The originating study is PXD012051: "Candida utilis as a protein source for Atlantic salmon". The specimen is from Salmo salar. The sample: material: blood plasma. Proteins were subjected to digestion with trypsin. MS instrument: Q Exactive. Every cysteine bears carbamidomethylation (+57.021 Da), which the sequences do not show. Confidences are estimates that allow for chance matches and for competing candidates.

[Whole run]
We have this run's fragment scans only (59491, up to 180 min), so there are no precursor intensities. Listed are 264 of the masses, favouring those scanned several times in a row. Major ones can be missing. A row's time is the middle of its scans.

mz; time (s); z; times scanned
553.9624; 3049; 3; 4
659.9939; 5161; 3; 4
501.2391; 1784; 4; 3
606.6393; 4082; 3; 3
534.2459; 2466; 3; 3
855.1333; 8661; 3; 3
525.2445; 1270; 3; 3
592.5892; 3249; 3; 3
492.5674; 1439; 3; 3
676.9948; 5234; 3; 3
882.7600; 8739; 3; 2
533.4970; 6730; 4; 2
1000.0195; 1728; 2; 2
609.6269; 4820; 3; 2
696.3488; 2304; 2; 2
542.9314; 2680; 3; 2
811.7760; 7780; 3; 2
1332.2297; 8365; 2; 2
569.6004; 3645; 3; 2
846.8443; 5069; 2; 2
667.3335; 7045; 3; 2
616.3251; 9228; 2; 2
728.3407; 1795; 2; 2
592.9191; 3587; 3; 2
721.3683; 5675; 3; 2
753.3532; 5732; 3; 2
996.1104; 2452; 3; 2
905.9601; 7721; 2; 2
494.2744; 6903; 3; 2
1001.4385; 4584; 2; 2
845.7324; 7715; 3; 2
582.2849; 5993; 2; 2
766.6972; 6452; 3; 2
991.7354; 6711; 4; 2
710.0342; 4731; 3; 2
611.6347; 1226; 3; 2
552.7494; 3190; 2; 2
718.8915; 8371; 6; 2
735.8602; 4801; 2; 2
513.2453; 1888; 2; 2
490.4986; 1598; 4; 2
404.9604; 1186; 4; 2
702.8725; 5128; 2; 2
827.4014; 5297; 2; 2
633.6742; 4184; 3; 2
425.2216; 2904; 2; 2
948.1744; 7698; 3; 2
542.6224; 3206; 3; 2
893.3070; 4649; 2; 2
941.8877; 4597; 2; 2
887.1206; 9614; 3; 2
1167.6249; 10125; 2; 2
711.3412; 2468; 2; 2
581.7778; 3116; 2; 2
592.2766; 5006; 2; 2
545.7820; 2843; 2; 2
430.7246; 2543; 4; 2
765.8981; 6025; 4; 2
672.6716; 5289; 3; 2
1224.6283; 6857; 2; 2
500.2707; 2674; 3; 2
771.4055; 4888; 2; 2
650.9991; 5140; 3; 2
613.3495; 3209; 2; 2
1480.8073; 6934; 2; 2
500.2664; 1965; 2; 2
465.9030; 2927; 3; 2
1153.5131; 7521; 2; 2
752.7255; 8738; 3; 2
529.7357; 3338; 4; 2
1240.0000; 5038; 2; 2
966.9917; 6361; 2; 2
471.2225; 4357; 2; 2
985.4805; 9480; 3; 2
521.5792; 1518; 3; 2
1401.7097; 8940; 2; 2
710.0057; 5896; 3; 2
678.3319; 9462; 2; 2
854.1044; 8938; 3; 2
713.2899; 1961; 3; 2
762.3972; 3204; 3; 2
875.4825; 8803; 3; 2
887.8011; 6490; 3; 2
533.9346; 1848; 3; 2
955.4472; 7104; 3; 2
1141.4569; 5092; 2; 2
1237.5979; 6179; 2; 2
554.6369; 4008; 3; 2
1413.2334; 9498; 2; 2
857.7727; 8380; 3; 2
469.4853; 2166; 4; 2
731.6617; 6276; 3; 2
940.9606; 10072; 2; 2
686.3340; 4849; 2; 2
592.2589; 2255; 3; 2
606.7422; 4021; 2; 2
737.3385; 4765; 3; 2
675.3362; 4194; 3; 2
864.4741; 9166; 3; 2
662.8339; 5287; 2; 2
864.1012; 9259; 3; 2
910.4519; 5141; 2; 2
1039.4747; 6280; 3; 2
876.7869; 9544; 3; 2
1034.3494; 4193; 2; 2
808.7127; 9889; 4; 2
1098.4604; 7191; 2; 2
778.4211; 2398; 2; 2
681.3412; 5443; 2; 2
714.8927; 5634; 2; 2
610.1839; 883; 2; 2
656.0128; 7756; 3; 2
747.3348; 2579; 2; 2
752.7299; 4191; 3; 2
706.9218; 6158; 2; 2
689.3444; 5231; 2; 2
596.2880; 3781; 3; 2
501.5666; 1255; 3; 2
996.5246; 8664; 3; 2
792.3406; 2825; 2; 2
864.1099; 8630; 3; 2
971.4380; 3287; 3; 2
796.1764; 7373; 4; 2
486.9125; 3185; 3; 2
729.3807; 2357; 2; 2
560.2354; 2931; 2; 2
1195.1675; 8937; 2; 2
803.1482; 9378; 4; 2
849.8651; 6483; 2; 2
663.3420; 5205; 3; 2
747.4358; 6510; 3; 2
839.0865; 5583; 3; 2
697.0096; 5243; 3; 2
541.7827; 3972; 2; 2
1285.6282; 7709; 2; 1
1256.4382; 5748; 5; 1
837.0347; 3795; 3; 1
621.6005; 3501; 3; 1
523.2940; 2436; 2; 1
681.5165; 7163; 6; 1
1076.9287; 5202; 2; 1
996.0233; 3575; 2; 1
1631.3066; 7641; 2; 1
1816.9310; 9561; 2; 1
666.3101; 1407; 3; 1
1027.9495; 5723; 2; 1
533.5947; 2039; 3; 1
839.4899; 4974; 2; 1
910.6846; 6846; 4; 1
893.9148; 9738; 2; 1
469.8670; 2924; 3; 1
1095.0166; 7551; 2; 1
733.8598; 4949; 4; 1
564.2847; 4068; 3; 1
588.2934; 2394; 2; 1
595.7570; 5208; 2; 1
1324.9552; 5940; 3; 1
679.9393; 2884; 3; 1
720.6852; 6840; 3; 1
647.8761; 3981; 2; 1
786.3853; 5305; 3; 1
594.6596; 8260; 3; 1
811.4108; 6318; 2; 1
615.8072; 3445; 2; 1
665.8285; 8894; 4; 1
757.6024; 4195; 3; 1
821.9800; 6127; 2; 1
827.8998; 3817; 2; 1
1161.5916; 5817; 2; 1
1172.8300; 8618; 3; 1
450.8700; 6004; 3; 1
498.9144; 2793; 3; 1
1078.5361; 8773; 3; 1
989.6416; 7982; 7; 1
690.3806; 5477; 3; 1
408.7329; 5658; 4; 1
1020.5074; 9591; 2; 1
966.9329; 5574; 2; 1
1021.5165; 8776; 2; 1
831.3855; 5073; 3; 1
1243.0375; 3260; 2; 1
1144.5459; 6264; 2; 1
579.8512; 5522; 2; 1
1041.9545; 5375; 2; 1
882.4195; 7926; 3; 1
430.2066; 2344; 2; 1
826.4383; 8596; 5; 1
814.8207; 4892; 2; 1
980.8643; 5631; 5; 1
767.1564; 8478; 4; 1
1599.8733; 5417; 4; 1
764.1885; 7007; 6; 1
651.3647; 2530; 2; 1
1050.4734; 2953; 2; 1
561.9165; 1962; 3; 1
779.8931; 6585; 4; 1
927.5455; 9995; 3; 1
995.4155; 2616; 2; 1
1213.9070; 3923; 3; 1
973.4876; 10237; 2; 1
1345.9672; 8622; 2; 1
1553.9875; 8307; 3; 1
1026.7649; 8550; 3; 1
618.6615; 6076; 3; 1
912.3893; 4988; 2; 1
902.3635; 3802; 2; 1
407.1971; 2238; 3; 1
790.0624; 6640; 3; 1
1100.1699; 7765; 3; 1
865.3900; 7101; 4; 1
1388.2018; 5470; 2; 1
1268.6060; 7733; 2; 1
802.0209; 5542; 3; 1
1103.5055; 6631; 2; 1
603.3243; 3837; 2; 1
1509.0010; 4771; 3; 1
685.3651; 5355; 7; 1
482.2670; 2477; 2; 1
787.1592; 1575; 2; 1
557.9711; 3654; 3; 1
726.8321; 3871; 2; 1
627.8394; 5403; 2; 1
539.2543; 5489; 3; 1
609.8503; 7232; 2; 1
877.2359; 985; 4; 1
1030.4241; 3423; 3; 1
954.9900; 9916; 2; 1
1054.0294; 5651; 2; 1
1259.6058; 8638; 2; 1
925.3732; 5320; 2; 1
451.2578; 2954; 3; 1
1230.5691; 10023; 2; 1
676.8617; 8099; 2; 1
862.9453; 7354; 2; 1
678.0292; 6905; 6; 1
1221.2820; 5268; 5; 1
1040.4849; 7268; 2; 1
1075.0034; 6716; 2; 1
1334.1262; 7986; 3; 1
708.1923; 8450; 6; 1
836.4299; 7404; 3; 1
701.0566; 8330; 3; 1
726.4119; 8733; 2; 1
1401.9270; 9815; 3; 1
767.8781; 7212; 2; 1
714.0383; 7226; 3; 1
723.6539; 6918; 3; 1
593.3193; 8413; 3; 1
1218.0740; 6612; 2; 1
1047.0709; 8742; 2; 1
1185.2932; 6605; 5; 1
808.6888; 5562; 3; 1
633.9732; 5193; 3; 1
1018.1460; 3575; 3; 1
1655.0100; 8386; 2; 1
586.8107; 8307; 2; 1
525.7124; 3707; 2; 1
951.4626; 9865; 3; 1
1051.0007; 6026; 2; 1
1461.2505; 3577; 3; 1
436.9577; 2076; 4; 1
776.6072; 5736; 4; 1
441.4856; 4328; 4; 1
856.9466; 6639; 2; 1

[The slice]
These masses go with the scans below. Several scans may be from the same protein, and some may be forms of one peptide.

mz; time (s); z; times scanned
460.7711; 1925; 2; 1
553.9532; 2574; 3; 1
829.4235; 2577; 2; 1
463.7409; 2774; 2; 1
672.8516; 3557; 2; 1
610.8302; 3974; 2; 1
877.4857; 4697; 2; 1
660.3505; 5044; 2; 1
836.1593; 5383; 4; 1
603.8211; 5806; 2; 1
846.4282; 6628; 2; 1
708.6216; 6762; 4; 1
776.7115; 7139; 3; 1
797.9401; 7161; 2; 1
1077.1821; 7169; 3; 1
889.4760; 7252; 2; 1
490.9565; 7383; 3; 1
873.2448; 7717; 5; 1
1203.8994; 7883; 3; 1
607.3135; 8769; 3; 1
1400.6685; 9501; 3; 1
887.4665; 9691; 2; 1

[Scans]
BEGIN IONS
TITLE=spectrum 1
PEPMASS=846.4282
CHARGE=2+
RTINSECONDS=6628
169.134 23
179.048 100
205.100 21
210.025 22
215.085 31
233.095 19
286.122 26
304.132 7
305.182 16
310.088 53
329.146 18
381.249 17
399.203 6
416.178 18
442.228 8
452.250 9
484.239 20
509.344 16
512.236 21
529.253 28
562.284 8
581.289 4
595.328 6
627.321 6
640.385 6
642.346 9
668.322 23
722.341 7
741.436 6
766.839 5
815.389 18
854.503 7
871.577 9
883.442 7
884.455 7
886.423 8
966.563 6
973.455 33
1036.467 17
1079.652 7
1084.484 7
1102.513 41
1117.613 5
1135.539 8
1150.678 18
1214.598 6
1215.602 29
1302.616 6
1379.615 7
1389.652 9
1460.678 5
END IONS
Ion assignments:
y1 179.048
y2 310.088
b5 529.253
b6 642.346
b9 966.563
b10 1079.652
b11 1150.678
b5-NH3 512.236
int AMT-H2O 286.122
int AMT 304.132
int DNV 329.146
int PVIA 381.249
int SDNV 416.178
int DNVL 442.228
Ranking:
#1 LSDNVLKPVIAMTMC (prob. 99%)

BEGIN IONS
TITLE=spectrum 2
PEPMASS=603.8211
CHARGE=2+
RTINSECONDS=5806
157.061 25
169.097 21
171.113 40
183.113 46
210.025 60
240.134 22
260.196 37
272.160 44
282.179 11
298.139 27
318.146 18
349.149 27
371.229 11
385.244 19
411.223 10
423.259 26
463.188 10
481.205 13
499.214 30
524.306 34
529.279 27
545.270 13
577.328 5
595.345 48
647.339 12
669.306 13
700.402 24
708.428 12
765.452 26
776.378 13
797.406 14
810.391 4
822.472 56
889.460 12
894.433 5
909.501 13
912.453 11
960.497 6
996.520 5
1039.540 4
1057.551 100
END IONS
Ion assignments:
y2 260.196
y3 423.259
y4 524.306
y5 595.345
y6 708.428
y7 765.452
y8 822.472
y9 909.501
b3 298.139
b6 499.214
y5-H2O 577.328
b6-H2O 481.205
a2 183.113
Ranking:
#1 [Gln->pyro-Glu]-QVSSGGLATYLK (prob. 99%)
Apparently also in the isolation window: GIVSALIVPALEEEKNK, 3+, precursor 604.01. Ions: b2 171.113, y5 647.339, y6 776.378, y7 889.460, y8 960.497, y9 1057.551

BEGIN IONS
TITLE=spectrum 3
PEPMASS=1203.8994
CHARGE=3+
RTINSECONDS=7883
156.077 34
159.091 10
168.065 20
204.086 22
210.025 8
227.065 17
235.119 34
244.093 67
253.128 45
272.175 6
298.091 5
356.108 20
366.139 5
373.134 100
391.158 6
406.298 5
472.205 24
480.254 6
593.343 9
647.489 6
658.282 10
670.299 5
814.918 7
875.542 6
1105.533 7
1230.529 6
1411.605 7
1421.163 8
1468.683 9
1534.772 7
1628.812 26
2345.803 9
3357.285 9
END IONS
Ion assignments:
y1 156.077
y2 253.128
y4 480.254
y5 593.343
y15 1628.812
y15^2+ 814.918
b2 244.093
b3 373.134
b4 472.205
b5 658.282
b10 1230.529
y2-H2O 235.119
b2-NH3 227.065
b3-NH3 356.108
imm. W 159.091
Ranking:
#1 DQEVWLETNDYNGMTGKPEGNSLFSGFLLNPH (prob. 90%)

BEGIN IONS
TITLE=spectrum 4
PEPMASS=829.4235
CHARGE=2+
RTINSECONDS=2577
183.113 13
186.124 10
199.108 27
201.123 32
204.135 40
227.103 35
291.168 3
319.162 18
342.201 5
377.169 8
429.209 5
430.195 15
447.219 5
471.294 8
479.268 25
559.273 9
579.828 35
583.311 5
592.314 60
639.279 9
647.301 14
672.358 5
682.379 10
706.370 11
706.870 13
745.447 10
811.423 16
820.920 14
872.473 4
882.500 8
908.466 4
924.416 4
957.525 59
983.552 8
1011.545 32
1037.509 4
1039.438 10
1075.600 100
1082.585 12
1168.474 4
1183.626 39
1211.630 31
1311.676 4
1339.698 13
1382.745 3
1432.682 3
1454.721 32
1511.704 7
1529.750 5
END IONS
Ion assignments:
y2 204.135
y3 319.162
y4 447.219
y6 647.301
b8 882.500
b9 1011.545
b10 1082.585
b11 1211.630
b12 1339.698
b13 1454.721
y2-H2O 186.124
y4-H2O 429.209
y4-NH3 430.195
a9 983.552
a11 1183.626
p-NH3^2+ 820.920
Ranking:
#1 LLIGREEAEAEQDGK (prob. 99%)

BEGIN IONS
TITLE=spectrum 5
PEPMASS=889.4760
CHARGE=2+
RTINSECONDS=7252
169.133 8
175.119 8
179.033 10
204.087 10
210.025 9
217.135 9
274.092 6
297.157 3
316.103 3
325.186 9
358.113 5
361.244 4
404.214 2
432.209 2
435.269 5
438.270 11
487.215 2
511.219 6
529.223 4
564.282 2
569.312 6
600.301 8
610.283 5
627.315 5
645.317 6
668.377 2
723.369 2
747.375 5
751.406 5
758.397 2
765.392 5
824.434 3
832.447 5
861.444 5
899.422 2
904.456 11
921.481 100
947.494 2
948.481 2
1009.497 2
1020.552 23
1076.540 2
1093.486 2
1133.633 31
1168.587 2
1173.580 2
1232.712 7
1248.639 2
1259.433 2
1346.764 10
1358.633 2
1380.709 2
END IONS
Ion assignments:
y1 175.119
y3 435.269
y6 824.434
y7 921.481
y8 1020.552
y9 1133.633
y10 1232.712
y11 1346.764
b5 432.209
b7 645.317
b8 758.397
y7-NH3 904.456
b6-NH3 529.223
b7-H2O 627.315
a5 404.214
int PPYE 487.215
int PPYEL 600.301
int PPYELF 747.375
Ranking:
#1 SSSGLNVLVPPYELFR (prob. 99%)

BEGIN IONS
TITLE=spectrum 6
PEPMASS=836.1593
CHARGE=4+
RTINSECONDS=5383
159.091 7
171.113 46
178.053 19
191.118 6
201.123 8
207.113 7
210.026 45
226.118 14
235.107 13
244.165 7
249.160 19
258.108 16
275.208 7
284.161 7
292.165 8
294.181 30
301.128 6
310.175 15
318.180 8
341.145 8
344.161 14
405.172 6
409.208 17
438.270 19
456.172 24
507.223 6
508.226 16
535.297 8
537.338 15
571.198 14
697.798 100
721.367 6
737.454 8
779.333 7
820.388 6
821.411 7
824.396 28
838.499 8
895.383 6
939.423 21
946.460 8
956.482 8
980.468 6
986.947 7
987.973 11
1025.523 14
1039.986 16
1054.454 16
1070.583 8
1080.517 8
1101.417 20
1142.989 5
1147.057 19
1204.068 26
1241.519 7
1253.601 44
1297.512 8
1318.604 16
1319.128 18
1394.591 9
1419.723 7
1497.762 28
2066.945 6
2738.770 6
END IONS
Ion assignments:
y2 275.208
y3 438.270
y4 537.338
y6 737.454
y7 838.499
y13 1497.762
y22^2+ 1318.604
b2 171.113
b3 318.180
y18-NH3^2+ 1080.517
Ranking:
#1 VAFSTSLMVNDEHYHLGPFDENTTVVYKK (prob. 90%)

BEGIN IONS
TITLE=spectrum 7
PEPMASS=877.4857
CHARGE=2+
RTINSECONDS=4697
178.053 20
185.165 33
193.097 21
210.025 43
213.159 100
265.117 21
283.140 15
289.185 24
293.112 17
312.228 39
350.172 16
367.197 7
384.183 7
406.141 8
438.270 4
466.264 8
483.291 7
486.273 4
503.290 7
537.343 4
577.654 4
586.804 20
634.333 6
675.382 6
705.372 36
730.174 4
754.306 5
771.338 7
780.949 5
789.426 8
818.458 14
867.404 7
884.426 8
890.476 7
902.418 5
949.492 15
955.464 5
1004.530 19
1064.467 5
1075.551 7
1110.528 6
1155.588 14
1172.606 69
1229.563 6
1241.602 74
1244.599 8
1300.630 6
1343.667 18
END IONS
Ion assignments:
y3 289.185
y6 675.382
y7 789.426
y8 890.476
y10 1075.551
y11 1172.606
y11^2+ 586.804
y13 1343.667
b2 213.159
b3 312.228
y11-NH3 1155.588
a2 185.165
int NPA 283.140
Ranking:
#1 VLVVGNPANTNCLIAAK (prob. 99%)

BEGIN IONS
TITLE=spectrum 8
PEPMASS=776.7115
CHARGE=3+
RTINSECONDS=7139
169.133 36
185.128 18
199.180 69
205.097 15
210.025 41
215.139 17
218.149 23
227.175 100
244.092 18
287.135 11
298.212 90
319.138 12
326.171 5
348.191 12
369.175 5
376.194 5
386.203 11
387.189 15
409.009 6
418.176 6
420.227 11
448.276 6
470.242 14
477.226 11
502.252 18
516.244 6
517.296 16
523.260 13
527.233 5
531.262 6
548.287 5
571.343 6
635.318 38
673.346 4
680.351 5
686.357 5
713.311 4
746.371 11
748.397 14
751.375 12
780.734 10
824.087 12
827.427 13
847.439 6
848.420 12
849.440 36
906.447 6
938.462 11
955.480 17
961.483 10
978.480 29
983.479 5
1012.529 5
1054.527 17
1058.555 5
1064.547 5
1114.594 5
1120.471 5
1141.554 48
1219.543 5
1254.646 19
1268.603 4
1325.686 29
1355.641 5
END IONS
Ion assignments:
y4 517.296
y5 680.351
y6 827.427
y7 955.480
y11^2+ 746.371
y13^2+ 848.420
b2 205.097
b3 319.138
y3-H2O 386.203
y3-NH3 387.189
y7-NH3 938.462
Ranking:
#1 FGNEIAGFHNWVQFYLQEK with an M+1 precursor (prob. 85%)

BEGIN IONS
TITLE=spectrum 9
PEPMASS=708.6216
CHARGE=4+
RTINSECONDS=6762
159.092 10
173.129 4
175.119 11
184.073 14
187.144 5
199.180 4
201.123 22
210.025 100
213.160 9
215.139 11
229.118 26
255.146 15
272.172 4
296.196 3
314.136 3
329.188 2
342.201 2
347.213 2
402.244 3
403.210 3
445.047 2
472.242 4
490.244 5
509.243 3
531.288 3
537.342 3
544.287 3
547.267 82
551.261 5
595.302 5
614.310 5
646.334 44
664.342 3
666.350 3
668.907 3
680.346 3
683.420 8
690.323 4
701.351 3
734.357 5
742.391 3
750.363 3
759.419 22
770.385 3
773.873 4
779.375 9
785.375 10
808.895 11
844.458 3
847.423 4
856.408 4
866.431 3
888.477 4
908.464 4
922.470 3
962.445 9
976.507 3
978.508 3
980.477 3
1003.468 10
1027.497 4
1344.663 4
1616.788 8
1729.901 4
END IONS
Ion assignments:
y1 175.119
y2 272.172
y3 403.210
y4 490.244
y5 547.267
y6 646.334
y7 759.419
b2 229.118
b3 342.201
b9 1027.497
b12 1344.663
b16^2+ 908.464
y2-NH3 255.146
y7-NH3 742.391
a2 201.123
int VI 213.160
int PTD 314.136
int KEDV 472.242
Ranking:
#1 EVIPTDKEDVAFKDLDAAILVGSMPR with an M+2 precursor (prob. 90%)

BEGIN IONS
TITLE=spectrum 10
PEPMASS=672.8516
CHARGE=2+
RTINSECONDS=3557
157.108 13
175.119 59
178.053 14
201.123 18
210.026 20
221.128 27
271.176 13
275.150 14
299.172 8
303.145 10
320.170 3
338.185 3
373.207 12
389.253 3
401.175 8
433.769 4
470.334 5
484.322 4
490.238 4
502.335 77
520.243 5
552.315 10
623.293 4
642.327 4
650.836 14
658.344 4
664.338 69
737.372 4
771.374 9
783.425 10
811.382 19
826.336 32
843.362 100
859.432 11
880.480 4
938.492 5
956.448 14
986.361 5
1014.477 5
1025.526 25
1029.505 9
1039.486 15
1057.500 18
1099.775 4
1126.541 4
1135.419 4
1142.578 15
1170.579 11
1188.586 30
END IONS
Ion assignments:
y1 175.119
y3 389.253
y4 502.335
y8 938.492
y9 1025.526
y10 1188.586
b2 320.170
b7 843.362
b8 956.448
b9 1057.500
b10 1170.579
y1-H2O 157.108
y2-NH3 271.176
y4-H2O 484.322
b2-NH3 303.145
b7-NH3 826.336
b9-H2O 1039.486
b9-H2O^2+ 520.243
a9 1029.505
a10 1142.578
p-NH3^2+ 664.338
Ranking:
#1 RYSSSFDLTIR (prob. 99%)

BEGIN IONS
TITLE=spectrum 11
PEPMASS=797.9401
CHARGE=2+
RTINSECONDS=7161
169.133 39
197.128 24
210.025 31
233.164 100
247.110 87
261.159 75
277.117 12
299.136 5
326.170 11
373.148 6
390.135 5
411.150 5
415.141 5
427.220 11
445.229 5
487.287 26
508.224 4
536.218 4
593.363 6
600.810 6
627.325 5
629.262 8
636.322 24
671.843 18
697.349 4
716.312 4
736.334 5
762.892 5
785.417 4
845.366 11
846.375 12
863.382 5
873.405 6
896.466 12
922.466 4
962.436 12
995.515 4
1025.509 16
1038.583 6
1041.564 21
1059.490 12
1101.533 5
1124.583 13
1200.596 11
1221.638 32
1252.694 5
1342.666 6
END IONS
Ion assignments:
y5 593.363
y8 896.466
y9 1025.509
y10 1124.583
y11 1221.638
b2 261.159
a2 233.164
int PVE 326.170
int PVET 427.220
Ranking:
#1 FIIPVETSDSFVKL (prob. 90%)

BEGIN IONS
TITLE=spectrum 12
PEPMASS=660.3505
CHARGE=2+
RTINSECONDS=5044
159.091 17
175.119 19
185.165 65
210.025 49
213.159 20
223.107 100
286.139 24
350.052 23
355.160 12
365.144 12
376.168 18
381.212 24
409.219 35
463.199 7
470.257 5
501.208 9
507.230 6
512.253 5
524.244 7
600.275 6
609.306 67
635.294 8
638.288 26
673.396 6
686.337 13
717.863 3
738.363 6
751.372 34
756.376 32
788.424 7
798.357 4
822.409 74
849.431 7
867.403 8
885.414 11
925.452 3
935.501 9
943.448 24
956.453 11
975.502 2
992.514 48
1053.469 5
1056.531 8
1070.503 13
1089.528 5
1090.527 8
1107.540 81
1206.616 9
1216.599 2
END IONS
Ion assignments:
y1 175.119
y3 409.219
y4 524.244
y5 638.288
y6 751.372
y7 822.409
y8 935.501
y9 992.514
y10 1107.540
y11 1206.616
b2 213.159
y10-H2O 1089.528
a2 185.165
int DGL 286.139
Ranking:
#1 IVDGLAINDFSR (prob. 99%)
Apparently also in the isolation window: AYHEVPLGFDTLQNSMR, 3+, precursor 659.99. Ions: b4 501.208, y4 507.230, b5 600.275, y5 635.294

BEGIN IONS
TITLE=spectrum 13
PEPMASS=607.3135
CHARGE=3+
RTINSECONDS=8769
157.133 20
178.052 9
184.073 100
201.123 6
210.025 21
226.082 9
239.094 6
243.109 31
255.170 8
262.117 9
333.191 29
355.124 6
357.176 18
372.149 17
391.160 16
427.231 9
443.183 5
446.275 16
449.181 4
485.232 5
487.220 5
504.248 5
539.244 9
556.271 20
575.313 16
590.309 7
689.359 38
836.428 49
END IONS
Ion assignments:
y2 333.191
y3 446.275
y4 575.313
y5 689.359
y6 836.428
b4 427.231
b5 556.271
b5-NH3 539.244
a2 157.133
int LS 201.123
int NQ 243.109
int FN 262.117
int NEL 357.176
int NQE 372.149
int FNE 391.160
int INQE 485.232
int LFNE 504.248
Ranking:
#1 AINQELSDLFNELWK (prob. 99%)

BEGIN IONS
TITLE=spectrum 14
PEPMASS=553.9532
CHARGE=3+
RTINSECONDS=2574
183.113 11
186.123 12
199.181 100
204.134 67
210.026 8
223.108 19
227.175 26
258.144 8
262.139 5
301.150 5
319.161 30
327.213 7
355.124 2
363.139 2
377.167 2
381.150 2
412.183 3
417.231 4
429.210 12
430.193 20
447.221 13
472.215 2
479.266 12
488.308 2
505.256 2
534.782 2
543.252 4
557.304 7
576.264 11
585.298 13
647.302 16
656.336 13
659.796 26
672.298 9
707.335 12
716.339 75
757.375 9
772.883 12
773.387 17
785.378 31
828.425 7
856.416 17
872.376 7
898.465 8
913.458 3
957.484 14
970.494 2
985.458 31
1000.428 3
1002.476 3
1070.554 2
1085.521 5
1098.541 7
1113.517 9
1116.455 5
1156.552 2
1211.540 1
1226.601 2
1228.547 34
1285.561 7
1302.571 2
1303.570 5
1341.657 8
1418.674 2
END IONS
Ion assignments:
y2 204.134
y3 319.161
y4 447.221
y5 576.264
y6 647.302
y12^2+ 659.796
y13^2+ 716.339
y14^2+ 772.883
b2 227.175
y2-H2O 186.123
y3-H2O 301.150
y4-H2O 429.210
y4-NH3 430.193
y13-H2O^2+ 707.335
a2 199.181
int IGR 327.213
int GREE 472.215
y14^2+ M+1 773.387
Ranking:
#1 LLIGREEAEAEQDGK with an M+2 precursor (prob. 99%)

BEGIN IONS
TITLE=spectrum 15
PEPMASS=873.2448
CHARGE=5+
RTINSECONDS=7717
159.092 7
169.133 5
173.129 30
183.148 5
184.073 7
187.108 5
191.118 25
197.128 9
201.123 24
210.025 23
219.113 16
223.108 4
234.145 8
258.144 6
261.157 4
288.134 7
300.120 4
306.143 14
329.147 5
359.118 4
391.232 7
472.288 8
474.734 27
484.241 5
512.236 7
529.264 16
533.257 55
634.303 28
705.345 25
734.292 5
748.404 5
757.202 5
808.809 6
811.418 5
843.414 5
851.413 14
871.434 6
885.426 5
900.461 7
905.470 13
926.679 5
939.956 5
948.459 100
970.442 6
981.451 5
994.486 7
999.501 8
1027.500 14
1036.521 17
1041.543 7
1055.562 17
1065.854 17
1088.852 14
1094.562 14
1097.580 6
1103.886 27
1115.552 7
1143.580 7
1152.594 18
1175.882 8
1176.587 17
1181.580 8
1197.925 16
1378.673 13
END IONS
Ion assignments:
y2 234.145
y5 533.257
y6 634.303
y7 705.345
y9 905.470
b2 201.123
b5 529.264
b27^3+ 1065.854
b29^3+ 1152.594
b30^3+ 1181.580
b5-NH3 512.236
b14-H2O^2+ 748.404
a2 173.129
int PSD 300.120
int DNV 329.147
Ranking:
#1 LSDNVLKPVIAMTMCQRFFTEVQRDQSLFSLATPSDSK with an M+2 precursor (prob. 55%)

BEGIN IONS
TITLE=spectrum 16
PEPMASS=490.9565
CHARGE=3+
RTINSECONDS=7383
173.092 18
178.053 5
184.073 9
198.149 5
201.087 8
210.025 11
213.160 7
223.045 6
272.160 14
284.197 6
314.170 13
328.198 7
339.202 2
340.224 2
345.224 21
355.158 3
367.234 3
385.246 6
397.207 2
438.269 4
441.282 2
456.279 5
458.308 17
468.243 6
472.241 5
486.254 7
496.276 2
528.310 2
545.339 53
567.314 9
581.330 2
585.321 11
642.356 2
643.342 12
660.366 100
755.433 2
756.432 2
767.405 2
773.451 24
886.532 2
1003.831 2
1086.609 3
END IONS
Ion assignments: -
Ranking: unidentified

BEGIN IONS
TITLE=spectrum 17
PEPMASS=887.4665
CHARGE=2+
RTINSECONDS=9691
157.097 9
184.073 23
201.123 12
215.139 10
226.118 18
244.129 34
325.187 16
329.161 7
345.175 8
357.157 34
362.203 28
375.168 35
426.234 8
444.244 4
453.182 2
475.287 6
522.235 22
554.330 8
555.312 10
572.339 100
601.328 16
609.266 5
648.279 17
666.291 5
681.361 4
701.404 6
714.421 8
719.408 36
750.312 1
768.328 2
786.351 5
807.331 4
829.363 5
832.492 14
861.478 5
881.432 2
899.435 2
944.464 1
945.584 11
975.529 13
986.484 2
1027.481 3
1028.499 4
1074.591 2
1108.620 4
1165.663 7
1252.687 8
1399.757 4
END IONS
Ion assignments:
y3 362.203
y4 475.287
y5 572.339
y6 719.408
y7 832.492
y8 945.584
y10 1165.663
y11 1252.687
y12 1399.757
b1 157.097
b2 244.129
b3 375.168
b4 522.235
b5 609.266
b6 666.291
b7 829.363
y3-NH3 345.175
y5-H2O 554.330
y5-NH3 555.312
y6-H2O 701.404
b2-H2O 226.118
b3-H2O 357.157
b6-H2O 648.279
int PIN 325.187
int PINT 426.234
int SMFS 453.182
Ranking:
#1 [Carbamyl]-ISMFSGYLLFPINTK (prob. 90%)

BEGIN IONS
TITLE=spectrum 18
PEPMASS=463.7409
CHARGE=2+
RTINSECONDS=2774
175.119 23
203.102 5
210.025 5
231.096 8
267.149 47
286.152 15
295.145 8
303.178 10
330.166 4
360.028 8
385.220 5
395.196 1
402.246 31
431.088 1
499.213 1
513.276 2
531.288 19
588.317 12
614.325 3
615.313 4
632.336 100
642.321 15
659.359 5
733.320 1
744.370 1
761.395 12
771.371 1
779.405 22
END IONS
Ion assignments:
y1 175.119
y2 303.178
y3 402.246
y4 531.288
y5 632.336
y6 779.405
b2 295.145
y2-NH3 286.152
y3-NH3 385.220
y4-H2O 513.276
y5-H2O 614.325
y5-NH3 615.313
y6-H2O 761.395
a2 267.149
int TE-CO 203.102
int TE 231.096
int TEV 330.166
Ranking:
#1 FFTEVQR (prob. 99%)

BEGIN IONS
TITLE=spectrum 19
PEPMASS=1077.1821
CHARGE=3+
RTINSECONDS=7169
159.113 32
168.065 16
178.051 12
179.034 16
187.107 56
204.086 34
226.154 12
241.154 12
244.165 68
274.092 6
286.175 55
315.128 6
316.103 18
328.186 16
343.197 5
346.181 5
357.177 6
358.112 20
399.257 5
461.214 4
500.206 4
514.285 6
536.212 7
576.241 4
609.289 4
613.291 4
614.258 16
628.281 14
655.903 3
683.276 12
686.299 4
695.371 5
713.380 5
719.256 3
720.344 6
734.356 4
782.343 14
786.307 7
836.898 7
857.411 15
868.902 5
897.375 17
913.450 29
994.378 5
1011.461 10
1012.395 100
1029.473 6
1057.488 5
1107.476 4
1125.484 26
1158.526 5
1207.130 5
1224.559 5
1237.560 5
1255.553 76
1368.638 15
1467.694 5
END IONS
Ion assignments: -
Ranking: none found

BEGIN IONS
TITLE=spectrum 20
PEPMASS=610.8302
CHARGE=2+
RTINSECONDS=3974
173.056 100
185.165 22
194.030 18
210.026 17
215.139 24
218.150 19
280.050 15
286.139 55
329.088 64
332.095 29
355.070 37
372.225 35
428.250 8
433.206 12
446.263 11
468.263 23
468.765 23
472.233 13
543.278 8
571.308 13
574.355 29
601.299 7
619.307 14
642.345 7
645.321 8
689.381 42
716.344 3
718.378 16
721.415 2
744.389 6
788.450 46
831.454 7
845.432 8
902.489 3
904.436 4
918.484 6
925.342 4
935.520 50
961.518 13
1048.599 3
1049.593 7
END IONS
Ion assignments:
y7 788.450
y8 935.520
y8^2+ 468.263
y9 1048.599
b2 173.056
b3 286.139
b4 433.206
y8-NH3 918.484
y8^2+ M+1 468.765
Ranking:
#1 GDIFLVRGGMR (prob. 85%)

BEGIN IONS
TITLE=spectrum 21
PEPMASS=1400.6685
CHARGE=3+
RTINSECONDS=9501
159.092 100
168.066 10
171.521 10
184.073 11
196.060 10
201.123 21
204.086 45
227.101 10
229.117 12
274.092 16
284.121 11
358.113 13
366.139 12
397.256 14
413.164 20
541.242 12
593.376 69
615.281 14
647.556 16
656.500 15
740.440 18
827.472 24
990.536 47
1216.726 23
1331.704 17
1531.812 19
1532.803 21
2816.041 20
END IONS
Ion assignments:
y3 397.256
y5 593.376
y6 740.440
y7 827.472
y8 990.536
y10 1216.726
y13 1531.812
b2 229.117
b5-H2O 541.242
a2 201.123
int PE 227.101
int PEG 284.121
int PEGE 413.164
imm. W 159.092
y13 M+1 1532.803
Ranking:
#1 DIWSGTPEGEFVSMGVYSSSNSYSVAEDLIYSFPVHIK with an M+2 precursor (prob. 55%)

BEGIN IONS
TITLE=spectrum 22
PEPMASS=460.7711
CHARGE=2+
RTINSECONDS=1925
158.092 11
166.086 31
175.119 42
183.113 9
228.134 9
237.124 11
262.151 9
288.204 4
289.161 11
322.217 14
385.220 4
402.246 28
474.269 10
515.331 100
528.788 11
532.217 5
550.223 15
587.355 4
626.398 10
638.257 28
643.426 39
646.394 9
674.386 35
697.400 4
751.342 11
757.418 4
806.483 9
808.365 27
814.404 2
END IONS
Ion assignments:
y1 175.119
y2 288.204
y3 402.246
y4 515.331
y5 643.426
y5^2+ 322.217
y6 806.483
y1-NH3 158.092
y3-NH3 385.220
y5-NH3 626.398
int LN 228.134
Ranking:
#1 GGYKLNIR (prob. 99%)

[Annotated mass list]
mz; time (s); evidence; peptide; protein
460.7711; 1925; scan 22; GGYKLNIR; CRP
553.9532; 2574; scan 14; LLIGREEAEAEQDGK with an M+2 precursor; NAD(P)(+)--arginine ADP-ribosyltransferase (A0A1S3RFN6)
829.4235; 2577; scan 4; LLIGREEAEAEQDGK; NAD(P)(+)--arginine ADP-ribosyltransferase (A0A1S3RFN6)
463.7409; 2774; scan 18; FFTEVQR; CRP
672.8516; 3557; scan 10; RYSSSFDLTIR; NAD(P)(+)--arginine ADP-ribosyltransferase (A0A1S3RFN6)
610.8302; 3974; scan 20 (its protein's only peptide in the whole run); GDIFLVRGGMR; Transitional endoplasmic reticulum ATPase (A0A1S3KXY0) (rests on one peptide)
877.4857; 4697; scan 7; VLVVGNPANTNCLIAAK; MDHC
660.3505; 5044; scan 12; IVDGLAINDFSR; MDHC
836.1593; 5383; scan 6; VAFSTSLMVNDEHYHLGPFDENTTVVYKK; Cerebellin-2 (A0ABM3CYA5)
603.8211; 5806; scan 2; [Gln->pyro-Glu]-QVSSGGLATYLK; c1qc
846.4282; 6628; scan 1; LSDNVLKPVIAMTMC; CRP
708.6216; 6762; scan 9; EVIPTDKEDVAFKDLDAAILVGSMPR with an M+2 precursor; MDHC
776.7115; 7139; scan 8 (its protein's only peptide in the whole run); FGNEIAGFHNWVQFYLQEK with an M+1 precursor; endouc (rests on one peptide)
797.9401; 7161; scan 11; FIIPVETSDSFVKL; CRP
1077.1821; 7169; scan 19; unassigned; -
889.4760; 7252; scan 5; SSSGLNVLVPPYELFR; NAD(P)(+)--arginine ADP-ribosyltransferase (A0A1S3RFN6)
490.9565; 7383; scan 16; unassigned; -
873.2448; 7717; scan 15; LSDNVLKPVIAMTMCQRFFTEVQRDQSLFSLATPSDSK with an M+2 precursor (uncertain); CRP, if the peptide is right
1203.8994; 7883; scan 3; DQEVWLETNDYNGMTGKPEGNSLFSGFLLNPH; c1qc
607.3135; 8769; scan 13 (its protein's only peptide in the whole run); AINQELSDLFNELWK; endouc (rests on one peptide)
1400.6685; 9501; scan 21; DIWSGTPEGEFVSMGVYSSSNSYSVAEDLIYSFPVHIK with an M+2 precursor (uncertain); MDHC, if the peptide is right
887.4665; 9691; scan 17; [Carbamyl]-ISMFSGYLLFPINTK; Cerebellin-2 (A0ABM3CYA5)

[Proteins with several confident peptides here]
- Scans 1, 11, 18 and 22: 4 peptides of Pentraxin family member (CRP, B5X672). These scans cover residues 33-60, 63-69 and 93-100 of its 231 residues. Scan 15 may belong here too.
- Scans 2 and 3: 2 peptides of Complement C1q subcomponent subunit C (c1qc, A0ABM3CI90). These scans cover residues 198-209 and 211-242 of its 242 residues.
- Scans 4, 5, 10 and 14: 3 peptides of NAD(P)(+)--arginine ADP-ribosyltransferase (LOC106602776, A0A1S3RFN6). These scans cover residues 143-157, 192-202 and 219-234 of its 272 residues.
- Scans 6 and 17: 2 peptides of Cerebellin-2 (LOC123727253, A0ABM3CYA5). These scans cover residues 91-119 and 215-229 of its 229 residues.
- Scans 7, 9 and 12: 3 peptides of Malate dehydrogenase (MDHC, B5X2Q1). These scans cover residues 68-93, 127-143 and 300-311 of its 334 residues. Scan 21 may belong here too.
- Scans 8 and 13: 2 peptides of Uridylate-specific endoribonuclease (endouc, A0A1S3KQ48). These scans cover residues 30-44 and 191-209 of its 311 residues.